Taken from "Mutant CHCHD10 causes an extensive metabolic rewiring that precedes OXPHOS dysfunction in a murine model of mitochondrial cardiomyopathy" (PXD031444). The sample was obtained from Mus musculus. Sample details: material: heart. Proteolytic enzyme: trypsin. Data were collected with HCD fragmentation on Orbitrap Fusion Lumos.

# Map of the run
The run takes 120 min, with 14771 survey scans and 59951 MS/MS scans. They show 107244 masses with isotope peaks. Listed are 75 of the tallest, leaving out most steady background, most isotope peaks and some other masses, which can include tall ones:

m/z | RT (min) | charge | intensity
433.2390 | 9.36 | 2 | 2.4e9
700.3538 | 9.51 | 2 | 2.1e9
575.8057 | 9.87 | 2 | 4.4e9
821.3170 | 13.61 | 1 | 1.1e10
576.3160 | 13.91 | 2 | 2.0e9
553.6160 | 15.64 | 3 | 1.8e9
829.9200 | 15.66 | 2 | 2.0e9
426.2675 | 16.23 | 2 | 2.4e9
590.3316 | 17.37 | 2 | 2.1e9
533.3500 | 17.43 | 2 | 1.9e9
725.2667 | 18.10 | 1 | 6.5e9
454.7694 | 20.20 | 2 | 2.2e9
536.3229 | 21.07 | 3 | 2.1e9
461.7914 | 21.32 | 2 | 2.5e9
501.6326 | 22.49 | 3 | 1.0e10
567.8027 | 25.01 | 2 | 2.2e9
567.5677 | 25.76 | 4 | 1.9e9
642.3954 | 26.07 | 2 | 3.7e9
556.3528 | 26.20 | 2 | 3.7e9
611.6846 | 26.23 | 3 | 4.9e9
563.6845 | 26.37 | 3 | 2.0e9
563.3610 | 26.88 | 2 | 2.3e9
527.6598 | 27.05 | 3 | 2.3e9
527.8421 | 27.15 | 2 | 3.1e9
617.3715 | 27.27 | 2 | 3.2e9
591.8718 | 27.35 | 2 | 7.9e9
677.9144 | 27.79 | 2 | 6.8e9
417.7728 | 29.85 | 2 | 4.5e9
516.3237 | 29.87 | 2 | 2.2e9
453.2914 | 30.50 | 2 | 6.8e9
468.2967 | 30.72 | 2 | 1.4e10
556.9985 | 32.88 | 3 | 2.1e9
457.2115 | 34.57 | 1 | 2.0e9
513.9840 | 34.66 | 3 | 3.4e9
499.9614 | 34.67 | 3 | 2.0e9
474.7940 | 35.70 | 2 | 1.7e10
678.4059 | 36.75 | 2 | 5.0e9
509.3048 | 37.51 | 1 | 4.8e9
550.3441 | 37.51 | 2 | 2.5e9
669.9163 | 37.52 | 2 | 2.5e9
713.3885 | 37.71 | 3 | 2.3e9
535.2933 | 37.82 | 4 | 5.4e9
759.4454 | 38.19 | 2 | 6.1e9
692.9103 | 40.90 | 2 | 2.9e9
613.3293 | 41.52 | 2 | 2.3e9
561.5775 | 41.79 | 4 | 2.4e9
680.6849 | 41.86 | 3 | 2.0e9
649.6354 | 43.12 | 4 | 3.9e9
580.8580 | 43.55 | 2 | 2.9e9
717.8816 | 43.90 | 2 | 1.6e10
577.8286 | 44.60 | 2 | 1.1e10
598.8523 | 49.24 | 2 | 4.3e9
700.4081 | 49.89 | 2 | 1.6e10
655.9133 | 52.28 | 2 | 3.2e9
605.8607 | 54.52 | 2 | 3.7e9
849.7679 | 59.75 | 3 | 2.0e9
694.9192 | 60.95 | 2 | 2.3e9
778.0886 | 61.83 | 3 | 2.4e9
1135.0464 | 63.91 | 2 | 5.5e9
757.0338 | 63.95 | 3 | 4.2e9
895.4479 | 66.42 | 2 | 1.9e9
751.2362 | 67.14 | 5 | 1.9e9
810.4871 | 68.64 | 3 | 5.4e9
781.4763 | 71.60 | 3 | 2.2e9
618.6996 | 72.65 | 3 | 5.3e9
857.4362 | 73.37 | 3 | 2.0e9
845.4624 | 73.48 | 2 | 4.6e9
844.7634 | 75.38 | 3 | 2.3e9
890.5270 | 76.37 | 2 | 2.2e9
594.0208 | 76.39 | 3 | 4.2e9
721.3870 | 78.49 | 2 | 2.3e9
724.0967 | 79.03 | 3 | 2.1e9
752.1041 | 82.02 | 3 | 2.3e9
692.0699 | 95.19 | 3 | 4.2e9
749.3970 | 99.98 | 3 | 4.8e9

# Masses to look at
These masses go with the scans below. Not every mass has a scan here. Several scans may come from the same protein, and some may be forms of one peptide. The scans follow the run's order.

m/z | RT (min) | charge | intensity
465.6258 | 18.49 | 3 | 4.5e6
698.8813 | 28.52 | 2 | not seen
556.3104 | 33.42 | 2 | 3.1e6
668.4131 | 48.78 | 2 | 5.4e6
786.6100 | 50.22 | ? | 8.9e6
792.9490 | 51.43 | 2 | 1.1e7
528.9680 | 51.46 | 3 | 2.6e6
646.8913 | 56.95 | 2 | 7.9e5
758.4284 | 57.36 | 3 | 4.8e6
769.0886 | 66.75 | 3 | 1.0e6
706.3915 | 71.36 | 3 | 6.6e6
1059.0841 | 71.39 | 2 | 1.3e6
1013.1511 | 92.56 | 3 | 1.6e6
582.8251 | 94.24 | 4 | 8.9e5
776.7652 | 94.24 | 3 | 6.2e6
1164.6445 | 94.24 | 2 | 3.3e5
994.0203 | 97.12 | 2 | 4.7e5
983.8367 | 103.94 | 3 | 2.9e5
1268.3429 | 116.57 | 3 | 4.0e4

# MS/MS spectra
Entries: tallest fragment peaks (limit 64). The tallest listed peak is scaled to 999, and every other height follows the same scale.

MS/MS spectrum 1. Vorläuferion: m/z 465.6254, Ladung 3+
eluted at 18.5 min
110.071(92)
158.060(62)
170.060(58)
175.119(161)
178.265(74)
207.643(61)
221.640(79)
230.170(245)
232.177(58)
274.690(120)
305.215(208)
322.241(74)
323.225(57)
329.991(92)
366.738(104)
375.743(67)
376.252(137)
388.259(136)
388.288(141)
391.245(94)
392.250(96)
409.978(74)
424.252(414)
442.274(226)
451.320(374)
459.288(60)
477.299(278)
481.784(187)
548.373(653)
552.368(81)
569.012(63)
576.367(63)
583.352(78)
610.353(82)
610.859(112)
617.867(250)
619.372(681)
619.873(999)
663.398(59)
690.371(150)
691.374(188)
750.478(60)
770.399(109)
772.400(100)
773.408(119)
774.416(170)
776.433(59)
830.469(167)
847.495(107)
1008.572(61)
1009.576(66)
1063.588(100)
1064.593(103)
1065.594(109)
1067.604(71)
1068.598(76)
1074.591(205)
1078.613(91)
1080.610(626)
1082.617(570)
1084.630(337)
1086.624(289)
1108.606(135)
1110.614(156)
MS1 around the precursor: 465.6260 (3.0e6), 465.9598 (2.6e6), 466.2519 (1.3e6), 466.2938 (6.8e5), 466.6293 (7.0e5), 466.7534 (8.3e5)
Interpreted peaks: 451.320: y1, 548.373: y2, 274.690: y2^2, 663.398: y3, 376.252: b1, 477.299: b2, 576.367: b3, 366.738: b4^2, 847.495: b5, 424.252: b5^2, 459.288: b2-H2O, 830.469: b5-NH3, 305.215: intact tag
Peptide call: (tmtpro)-ATVRDPK(tmtpro) (prob. 0.99)
Source protein: Prolyl 4-hydroxylase subunit alpha-2 (P4ha2, Q60716)

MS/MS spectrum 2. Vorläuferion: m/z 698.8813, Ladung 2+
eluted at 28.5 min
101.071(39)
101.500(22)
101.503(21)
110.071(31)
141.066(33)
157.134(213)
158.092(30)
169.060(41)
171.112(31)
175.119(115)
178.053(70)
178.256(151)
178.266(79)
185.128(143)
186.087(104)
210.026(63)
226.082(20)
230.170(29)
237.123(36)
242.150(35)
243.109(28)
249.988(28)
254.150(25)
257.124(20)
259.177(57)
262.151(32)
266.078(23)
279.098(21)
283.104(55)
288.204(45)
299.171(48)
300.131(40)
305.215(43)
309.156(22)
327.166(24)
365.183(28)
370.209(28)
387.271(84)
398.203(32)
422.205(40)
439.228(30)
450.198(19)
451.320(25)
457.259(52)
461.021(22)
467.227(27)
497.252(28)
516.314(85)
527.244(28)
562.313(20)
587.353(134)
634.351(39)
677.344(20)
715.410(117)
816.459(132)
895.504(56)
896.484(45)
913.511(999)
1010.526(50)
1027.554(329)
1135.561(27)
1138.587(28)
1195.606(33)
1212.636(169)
Interpreted peaks: none
Peptide call: not identified

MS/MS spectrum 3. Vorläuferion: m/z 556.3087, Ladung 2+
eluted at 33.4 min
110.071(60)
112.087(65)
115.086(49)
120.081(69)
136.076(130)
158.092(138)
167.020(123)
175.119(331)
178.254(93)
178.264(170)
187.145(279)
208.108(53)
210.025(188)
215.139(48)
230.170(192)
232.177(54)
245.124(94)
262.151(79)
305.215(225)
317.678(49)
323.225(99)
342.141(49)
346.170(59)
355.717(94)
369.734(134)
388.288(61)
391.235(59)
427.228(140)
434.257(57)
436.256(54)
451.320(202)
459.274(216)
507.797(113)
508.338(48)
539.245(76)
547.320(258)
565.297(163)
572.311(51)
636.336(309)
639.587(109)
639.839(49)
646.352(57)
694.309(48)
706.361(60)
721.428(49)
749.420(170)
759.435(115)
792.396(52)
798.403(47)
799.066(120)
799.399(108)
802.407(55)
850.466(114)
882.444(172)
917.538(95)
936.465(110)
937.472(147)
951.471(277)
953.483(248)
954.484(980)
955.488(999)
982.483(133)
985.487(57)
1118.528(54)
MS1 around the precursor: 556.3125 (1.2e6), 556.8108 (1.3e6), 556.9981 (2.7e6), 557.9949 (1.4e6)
Interpreted peaks: 175.119: y1, 262.151: y2, 547.320: y5, 436.256: b1, 565.297: b2, 636.336: b3, 749.420: b4, 850.466: b5, 158.092: y1-NH3, 245.124: y2-NH3, 346.170: y3-NH3, 721.428: a4, 112.087: imm R-NH3, 305.215: intact tag
Peptide call: (tmtpro)-MEALTSR (prob. 0.99)
Source protein: Prolyl 4-hydroxylase subunit alpha-2 (P4ha2, Q60716)

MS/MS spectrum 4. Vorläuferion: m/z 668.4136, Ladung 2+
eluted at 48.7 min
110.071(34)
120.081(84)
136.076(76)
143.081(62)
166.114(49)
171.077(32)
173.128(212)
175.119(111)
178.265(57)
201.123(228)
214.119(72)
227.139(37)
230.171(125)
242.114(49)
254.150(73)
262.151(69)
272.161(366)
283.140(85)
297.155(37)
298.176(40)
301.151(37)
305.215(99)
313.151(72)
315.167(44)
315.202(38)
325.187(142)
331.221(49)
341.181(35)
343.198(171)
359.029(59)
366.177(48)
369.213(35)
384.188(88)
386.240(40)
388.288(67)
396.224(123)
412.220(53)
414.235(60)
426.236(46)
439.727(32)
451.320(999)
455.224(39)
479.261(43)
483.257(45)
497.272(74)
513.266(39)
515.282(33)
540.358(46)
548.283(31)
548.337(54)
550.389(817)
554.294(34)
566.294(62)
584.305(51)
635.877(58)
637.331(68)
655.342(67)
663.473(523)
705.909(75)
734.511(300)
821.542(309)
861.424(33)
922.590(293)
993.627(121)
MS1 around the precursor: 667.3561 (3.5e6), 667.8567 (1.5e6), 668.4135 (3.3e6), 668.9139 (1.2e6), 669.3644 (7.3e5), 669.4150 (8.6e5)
Interpreted peaks: 451.320: y1, 550.389: y2, 663.473: y3, 734.511: y4, 821.542: y5, 922.590: y6, 993.627: y7, 201.123: b2, 272.161: b3, 343.198: b4, 414.235: b5, 515.282: b6, 254.150: b3-H2O, 325.187: b4-H2O, 396.224: b5-H2O, 497.272: b6-H2O, 584.305: b7-H2O, 655.342: b8-H2O, 173.128: a2, 315.202: a4, 386.240: a5, 143.081: int. AA, 214.119: int. AAA, 315.167: int. AAAT, 305.215: intact tag
Peptide call: SIAAATSALVK(tmtpro) (prob. 0.99)
Source protein: Talin-1 (Tln1, P26039) (or a close relative)

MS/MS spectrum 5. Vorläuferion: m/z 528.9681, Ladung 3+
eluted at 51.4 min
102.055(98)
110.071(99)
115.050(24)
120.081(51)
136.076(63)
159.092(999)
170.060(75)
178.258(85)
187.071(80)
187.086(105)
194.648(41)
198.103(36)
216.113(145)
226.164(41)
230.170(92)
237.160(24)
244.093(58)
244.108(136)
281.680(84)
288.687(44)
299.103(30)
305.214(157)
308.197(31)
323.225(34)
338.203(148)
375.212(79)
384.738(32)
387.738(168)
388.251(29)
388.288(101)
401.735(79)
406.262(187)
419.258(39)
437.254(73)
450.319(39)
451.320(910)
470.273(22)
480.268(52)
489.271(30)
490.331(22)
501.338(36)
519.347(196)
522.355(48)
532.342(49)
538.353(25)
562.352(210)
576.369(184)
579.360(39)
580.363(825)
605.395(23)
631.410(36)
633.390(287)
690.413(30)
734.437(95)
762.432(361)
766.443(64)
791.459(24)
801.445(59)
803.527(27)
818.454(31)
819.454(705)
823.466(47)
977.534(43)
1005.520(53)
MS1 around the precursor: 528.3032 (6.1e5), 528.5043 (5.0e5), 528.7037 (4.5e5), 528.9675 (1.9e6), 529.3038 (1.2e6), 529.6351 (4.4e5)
Interpreted peaks: 451.320: y1, 226.164: y1^2, 580.363: y2, 766.443: y3, 823.466: y4, 406.262: b1, 519.347: b2, 576.369: b3, 633.390: b4, 762.432: b5, 819.454: b6, 562.352: y2-H2O, 281.680: y2-H2O^2, 375.212: y3-NH3^2, 501.338: b2-H2O, 801.445: b6-H2O, 605.395: a4, 734.437: a5, 791.459: a6, 115.050: int. GG, 187.071: int. GE, 216.113: int. GW-CO, 244.093: int. GGE, 244.108: int. GW, 102.055: imm E, 159.092: imm W, 305.214: intact tag
Peptide call: (tmtpro)-TLGGEGWEK(tmtpro) (prob. 0.99)
Source protein: FAD synthase (Flad1, Q8R123)

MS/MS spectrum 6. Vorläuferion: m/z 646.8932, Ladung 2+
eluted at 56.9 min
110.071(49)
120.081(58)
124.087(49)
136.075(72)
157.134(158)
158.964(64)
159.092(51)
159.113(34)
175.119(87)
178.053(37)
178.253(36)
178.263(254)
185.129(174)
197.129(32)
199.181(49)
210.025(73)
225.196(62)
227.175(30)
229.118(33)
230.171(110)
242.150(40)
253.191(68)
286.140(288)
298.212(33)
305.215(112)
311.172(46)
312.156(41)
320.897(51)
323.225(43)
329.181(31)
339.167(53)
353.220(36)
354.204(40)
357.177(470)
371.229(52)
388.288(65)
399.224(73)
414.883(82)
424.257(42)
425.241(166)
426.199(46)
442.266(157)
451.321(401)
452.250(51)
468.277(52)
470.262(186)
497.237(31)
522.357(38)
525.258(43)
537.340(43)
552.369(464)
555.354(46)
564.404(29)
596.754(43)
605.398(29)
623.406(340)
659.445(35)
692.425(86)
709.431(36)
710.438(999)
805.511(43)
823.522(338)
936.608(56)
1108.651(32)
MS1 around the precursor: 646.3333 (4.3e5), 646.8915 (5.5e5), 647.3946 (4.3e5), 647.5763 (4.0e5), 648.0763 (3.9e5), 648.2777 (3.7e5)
Interpreted peaks: 451.321: y1, 552.369: y2, 623.406: y3, 710.438: y4, 823.522: y5, 936.608: y6, 1108.651: y8, 185.129: b2, 242.150: b3, 357.177: b4, 470.262: b5, 605.398: y3-H2O, 692.425: y4-H2O, 805.511: y5-H2O, 339.167: b4-H2O, 452.250: b5-H2O, 157.134: a2, 329.181: a4, 442.266: a5, 199.181: int. LI-CO, 227.175: int. LI, 229.118: int. DL, 286.140: int. LGD, 399.224: int. LGDL, 305.215: intact tag
Peptide call: ALGDLISATK(tmtpro) (prob. 0.99)
Source protein: Talin-1 (Tln1, P26039)

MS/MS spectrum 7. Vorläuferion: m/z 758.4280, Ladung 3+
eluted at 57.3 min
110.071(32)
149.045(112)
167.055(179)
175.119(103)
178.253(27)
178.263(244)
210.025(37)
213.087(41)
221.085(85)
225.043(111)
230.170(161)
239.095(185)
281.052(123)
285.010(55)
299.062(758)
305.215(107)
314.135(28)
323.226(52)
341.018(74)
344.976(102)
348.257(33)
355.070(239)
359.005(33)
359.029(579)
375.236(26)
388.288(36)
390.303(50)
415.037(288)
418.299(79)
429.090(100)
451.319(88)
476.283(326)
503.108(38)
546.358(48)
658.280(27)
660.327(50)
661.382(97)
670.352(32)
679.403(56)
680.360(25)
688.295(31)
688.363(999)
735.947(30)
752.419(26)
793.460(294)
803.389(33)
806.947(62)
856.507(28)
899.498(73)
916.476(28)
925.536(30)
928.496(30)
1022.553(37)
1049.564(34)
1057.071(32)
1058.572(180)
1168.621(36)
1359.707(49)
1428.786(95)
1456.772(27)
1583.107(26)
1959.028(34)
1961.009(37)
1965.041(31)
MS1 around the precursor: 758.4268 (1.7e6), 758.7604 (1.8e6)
Interpreted peaks: 175.119: y1, 375.236: y3, 476.283: y4, 688.363: y6, 803.389: y7, 916.476: y8, 806.947: y11^2, 928.496: y13^2, 418.299: b1, 546.358: b2, 661.382: b3, 679.403: b6^2, 735.947: b7^2, 793.460: b8^2, 899.498: b10^2, 670.352: y6-H2O, 390.303: a1, 752.419: p-H2O^3, 314.135: int. PDT, 305.215: intact tag
Peptide call: (tmtpro)-LQDTYK(tmtpro)LDPDTISR (prob. 0.99)
Source protein: Prolyl 4-hydroxylase subunit alpha-2 (P4ha2, Q60716)

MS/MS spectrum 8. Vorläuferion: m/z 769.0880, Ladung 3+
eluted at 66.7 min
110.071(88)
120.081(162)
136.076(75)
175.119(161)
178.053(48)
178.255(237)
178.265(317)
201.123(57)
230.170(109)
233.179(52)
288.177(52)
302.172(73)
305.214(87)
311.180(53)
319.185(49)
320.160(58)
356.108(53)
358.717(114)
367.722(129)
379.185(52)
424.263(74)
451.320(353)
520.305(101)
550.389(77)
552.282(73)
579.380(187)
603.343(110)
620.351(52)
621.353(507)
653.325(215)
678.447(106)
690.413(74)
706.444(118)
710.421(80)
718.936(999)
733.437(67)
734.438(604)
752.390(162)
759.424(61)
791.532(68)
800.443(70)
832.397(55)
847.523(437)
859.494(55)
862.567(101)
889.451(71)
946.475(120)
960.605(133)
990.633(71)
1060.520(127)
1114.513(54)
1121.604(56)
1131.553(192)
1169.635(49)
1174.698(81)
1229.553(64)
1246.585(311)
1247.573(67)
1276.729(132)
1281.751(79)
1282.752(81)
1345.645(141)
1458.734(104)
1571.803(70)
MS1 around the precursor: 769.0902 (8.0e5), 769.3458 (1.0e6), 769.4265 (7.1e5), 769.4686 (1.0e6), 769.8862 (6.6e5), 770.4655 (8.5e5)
Interpreted peaks: 175.119: y1, 552.282: y4, 653.325: y5, 752.390: y6, 889.451: y7, 946.475: y8, 1060.520: y9, 1131.553: y10, 1246.585: y11, 1345.645: y12, 1458.734: y13, 1571.803: y14, 520.305: b2, 621.353: b3, 734.438: b4, 847.523: b5, 960.605: b6, 1174.698: b8, 1229.553: y11-NH3, 603.343: b3-H2O, 706.444: a4, 201.123: int. VT, 110.071: imm H, 120.081: imm F, 305.214: intact tag
Peptide call: (tmtpro)-TNTIILVDANGHVTFTER (prob. 0.99)
Source protein: Transport and Golgi organization 2 homolog (Tango2, P54797)

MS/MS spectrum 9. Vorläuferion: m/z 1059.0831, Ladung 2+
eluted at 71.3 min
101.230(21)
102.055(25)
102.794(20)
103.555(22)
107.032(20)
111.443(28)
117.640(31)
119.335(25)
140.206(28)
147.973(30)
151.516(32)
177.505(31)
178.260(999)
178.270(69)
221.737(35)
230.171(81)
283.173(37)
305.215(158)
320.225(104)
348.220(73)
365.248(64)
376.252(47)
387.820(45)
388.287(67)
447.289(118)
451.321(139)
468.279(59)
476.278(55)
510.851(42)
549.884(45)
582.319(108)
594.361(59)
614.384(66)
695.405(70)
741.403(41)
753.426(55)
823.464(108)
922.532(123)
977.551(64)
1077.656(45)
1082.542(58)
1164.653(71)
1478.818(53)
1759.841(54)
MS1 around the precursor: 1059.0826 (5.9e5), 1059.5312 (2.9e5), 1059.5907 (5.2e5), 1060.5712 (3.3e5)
Interpreted peaks: 451.321: y1, 753.426: y4, 1082.542: y7, 468.279: b1, 582.319: b2, 695.405: b3, 823.464: b4, 922.532: b5, 1164.653: b7, 102.055: imm E, 305.215: intact tag
Peptide call: (tmtpro)-YNLQVLEAEGNMK(tmtpro) (prob. 0.99)
Source protein: FAD synthase (Flad1, Q8R123)

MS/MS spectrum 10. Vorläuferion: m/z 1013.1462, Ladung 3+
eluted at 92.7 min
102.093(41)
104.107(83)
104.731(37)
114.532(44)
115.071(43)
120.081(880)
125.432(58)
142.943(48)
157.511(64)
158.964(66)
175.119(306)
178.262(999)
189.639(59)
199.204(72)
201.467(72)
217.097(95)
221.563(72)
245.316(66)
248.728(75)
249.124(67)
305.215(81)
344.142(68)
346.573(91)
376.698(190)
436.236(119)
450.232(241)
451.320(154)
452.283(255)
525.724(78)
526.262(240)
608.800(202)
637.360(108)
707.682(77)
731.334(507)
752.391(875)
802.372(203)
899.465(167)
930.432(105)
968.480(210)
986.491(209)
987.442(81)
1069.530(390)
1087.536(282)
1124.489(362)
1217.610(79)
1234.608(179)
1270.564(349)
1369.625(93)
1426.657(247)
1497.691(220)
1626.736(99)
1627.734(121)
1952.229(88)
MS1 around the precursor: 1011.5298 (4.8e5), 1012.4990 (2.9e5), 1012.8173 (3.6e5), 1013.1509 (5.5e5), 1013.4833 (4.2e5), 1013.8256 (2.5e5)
Interpreted peaks: 175.119: y1, 731.334: y6, 802.372: y7, 930.432: y8, 987.442: y9, 452.283: b1, 637.360: b3, 752.391: b4, 899.465: b5, 986.491: b6, 1087.536: b7, 1234.608: b8, 1270.564: y12-CH4SO, 1426.657: y14-CH4SO, 1497.691: y15-CH4SO, 1626.736: y16-CH4SO, 968.480: b6-H2O, 1069.530: b7-H2O, 249.124: int. TF, 120.081: imm F, 305.215: intact tag, 1627.734: y16-CH4SO iso1
Peptide call: (tmtpro)-FGQDFSTFLEAGVEM(ox)AGQAPSQEDR (prob. 0.99)
Source protein: Talin-1 (Tln1, P26039)

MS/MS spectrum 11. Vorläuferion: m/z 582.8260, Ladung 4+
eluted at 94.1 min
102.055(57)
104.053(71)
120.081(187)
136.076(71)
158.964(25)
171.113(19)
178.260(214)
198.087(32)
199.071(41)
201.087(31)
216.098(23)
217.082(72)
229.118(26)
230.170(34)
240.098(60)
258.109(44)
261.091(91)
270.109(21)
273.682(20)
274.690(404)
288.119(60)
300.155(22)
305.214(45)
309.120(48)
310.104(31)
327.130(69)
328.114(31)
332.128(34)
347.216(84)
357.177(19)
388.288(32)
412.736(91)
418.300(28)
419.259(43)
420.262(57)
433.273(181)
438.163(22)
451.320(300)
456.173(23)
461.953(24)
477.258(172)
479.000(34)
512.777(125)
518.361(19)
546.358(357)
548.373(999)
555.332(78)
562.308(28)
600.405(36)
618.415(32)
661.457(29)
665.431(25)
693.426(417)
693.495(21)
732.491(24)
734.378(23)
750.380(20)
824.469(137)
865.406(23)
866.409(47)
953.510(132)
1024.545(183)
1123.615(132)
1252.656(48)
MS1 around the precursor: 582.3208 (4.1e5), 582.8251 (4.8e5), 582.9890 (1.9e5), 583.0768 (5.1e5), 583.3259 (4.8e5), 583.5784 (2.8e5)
Interpreted peaks: 451.320: y1, 548.373: y2, 274.690: y2^2, 661.457: y3, 732.491: y4, 433.273: b1, 546.358: b2, 693.426: b3, 824.469: b4, 953.510: b5, 1024.545: b6, 1123.615: b7, 1252.656: b8, 518.361: a2, 665.431: a3, 171.113: int. AV, 198.087: int. QS-H2O, 199.071: int. SE-H2O, 201.087: int. EA, 216.098: int. QS, 217.082: int. SE, 229.118: int. VE, 240.098: int. EQ-H2O, 258.109: int. EQ, 261.091: int. ME, 270.109: int. SEA-H2O, 288.119: int. SEA, 300.155: int. EAV, 332.128: int. MEA, 357.177: int. VEQ, 102.055: imm E, 104.053: imm M, 120.081: imm F, 305.214: intact tag
Peptide call: (tmtpro)-QLFMEAVEQSEALPK(tmtpro) (prob. 0.99)
Source protein: Transport and Golgi organization 2 homolog (Tango2, P54797)

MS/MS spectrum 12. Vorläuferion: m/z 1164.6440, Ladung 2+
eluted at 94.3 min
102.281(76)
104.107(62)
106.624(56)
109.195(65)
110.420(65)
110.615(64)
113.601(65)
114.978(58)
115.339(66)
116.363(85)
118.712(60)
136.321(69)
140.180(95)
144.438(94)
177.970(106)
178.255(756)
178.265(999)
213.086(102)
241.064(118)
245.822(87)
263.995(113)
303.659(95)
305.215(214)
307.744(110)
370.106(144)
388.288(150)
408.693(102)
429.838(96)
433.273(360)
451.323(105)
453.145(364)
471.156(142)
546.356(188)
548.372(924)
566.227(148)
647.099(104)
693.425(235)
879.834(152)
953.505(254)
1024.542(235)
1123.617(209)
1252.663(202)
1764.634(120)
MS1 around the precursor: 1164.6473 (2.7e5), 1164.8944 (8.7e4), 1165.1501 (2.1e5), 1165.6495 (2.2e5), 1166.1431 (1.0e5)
Same neutral mass as scan 11, at another charge and at about the same time. Recurring here: that scan's b2, b3, b5, b6, b7, b8, y1 and y2.
Interpreted peaks: 451.323: y1, 548.372: y2, 433.273: b1, 546.356: b2, 693.425: b3, 953.505: b5, 1024.542: b6, 1123.617: b7, 1252.663: b8, 305.215: intact tag
Peptide call: (tmtpro)-QLFMEAVEQSEALPK(tmtpro) (prob. 0.99)
Source protein: Transport and Golgi organization 2 homolog (Tango2, P54797)

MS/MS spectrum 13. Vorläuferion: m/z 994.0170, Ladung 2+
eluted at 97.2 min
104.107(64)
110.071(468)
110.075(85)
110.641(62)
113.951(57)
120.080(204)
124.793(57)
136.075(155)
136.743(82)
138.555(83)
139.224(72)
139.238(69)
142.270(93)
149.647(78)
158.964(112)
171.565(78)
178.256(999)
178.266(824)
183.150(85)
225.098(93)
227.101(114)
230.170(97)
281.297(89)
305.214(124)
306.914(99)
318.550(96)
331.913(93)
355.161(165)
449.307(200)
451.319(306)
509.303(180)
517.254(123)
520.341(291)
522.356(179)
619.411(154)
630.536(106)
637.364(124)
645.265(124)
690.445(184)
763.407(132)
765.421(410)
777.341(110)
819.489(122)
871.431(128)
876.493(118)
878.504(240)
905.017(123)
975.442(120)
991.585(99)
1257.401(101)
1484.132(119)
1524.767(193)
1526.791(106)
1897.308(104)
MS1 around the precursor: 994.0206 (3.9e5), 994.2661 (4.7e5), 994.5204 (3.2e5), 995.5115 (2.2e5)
Interpreted peaks: none
Peptide call: no confident match

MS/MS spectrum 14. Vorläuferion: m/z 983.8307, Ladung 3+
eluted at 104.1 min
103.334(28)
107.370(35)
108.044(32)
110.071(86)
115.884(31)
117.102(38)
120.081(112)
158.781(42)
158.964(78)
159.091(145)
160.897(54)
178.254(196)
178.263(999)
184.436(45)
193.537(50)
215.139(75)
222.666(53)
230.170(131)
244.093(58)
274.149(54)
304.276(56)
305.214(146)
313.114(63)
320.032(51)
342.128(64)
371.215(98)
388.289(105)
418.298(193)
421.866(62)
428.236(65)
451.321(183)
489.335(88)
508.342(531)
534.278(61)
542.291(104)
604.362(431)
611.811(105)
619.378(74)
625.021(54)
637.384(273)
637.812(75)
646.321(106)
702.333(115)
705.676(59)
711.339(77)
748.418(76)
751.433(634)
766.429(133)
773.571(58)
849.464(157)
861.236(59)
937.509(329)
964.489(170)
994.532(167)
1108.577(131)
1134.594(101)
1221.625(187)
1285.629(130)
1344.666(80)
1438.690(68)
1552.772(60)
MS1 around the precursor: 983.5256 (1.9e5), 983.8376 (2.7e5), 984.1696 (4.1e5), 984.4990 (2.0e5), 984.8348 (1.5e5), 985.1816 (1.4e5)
Interpreted peaks: 451.321: y1, 508.342: y2, 637.384: y3, 766.429: y4, 1285.629: y9, 418.298: b1, 489.335: b2, 604.362: b3, 751.433: b4, 937.509: b5, 994.532: b6, 1108.577: b7, 1438.690: b10, 619.378: y3-H2O, 748.418: y4-H2O, 849.464: y5-CH4SO, 964.489: y6-CH4SO, 1134.594: y8-CH4SO, 1221.625: y9-CH4SO, 120.081: imm F, 159.091: imm W, 305.214: intact tag
Peptide call: (tmtpro)-LADFWGNNSEILSGLDM(ox)EEGK(tmtpro) (prob. 0.99)
Source protein: Transport and Golgi organization 2 homolog (Tango2, P54797)

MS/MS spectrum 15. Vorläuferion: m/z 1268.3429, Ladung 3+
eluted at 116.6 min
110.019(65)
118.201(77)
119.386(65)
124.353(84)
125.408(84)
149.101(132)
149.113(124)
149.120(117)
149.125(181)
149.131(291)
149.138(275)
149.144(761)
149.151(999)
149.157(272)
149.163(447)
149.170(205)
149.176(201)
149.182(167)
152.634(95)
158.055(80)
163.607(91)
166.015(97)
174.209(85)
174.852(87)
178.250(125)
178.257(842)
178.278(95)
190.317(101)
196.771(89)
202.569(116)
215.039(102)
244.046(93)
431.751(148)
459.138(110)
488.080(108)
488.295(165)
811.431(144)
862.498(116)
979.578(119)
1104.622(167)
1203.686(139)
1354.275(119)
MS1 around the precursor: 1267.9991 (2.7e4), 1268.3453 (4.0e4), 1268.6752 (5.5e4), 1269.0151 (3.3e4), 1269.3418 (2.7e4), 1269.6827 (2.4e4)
Interpreted peaks: 862.498: b5
Peptide call: (tmtpro)-VVPDFIC(cam)QGGDITK(tmtpro)YNGTGGQSIYGDK(tmtpro) at M+1 (prob. 0.50); or (tmtpro)-VVPDFIC(cam)QGGDITK(tmtpro)YN(deam)GTGGQSIYGDK(tmtpro) (prob. 0.05)
Source protein: E3 SUMO-protein ligase RanBP2 (Ranbp2, Q9ERU9), if the peptide is right

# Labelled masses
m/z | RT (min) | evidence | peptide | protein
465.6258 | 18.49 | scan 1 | (tmtpro)-ATVRDPK(tmtpro) | P4ha2
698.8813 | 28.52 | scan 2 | unlabelled | -
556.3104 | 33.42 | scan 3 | (tmtpro)-MEALTSR | P4ha2
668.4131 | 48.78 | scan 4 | SIAAATSALVK(tmtpro) | Tln1 (or a close relative)
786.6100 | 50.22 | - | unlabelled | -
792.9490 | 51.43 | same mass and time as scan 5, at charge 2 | (tmtpro)-TLGGEGWEK(tmtpro) | Flad1
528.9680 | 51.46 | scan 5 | (tmtpro)-TLGGEGWEK(tmtpro) | Flad1
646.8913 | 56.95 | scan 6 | ALGDLISATK(tmtpro) | Tln1
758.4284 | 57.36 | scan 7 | (tmtpro)-LQDTYK(tmtpro)LDPDTISR | P4ha2
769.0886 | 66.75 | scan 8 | (tmtpro)-TNTIILVDANGHVTFTER | Tango2
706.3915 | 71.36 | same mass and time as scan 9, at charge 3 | (tmtpro)-YNLQVLEAEGNMK(tmtpro) | Flad1
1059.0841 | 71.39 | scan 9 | (tmtpro)-YNLQVLEAEGNMK(tmtpro) | Flad1
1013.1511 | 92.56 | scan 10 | (tmtpro)-FGQDFSTFLEAGVEM(ox)AGQAPSQEDR | Tln1
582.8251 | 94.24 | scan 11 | (tmtpro)-QLFMEAVEQSEALPK(tmtpro) | Tango2
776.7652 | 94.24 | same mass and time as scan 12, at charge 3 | (tmtpro)-QLFMEAVEQSEALPK(tmtpro) | Tango2
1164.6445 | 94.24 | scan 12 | (tmtpro)-QLFMEAVEQSEALPK(tmtpro) | Tango2
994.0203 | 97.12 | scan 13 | unlabelled | -
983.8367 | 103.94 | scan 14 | (tmtpro)-LADFWGNNSEILSGLDM(ox)EEGK(tmtpro) | Tango2
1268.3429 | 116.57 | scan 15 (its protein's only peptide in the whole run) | (tmtpro)-VVPDFIC(cam)QGGDITK(tmtpro)YNGTGGQSIYGDK(tmtpro) at M+1 (uncertain) | Ranbp2, if the peptide is right (rests on one peptide)

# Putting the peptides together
- Scans 1, 3 and 7: 3 peptides of Prolyl 4-hydroxylase subunit alpha-2 (P4ha2, Q60716). These scans cover residues 67-73, 141-154 and 366-372 of its 537 residues.
- Scans 4, 6 and 10: 3 peptides of Talin-1 (Tln1, P26039). These scans cover residues 1274-1298, 2090-2099 and 2351-2361 of its 2541 residues. 1 of the peptides could also come from a close relative.
- Scans 5 and 9: 2 peptides of FAD synthase (Flad1, Q8R123). These scans cover residues 116-124 and 361-373 of its 492 residues.
- Scans 8, 11, 12 and 14: 3 peptides of Transport and Golgi organization 2 homolog (Tango2, P54797). These scans cover residues 36-56, 172-186 and 238-255 of its 276 residues.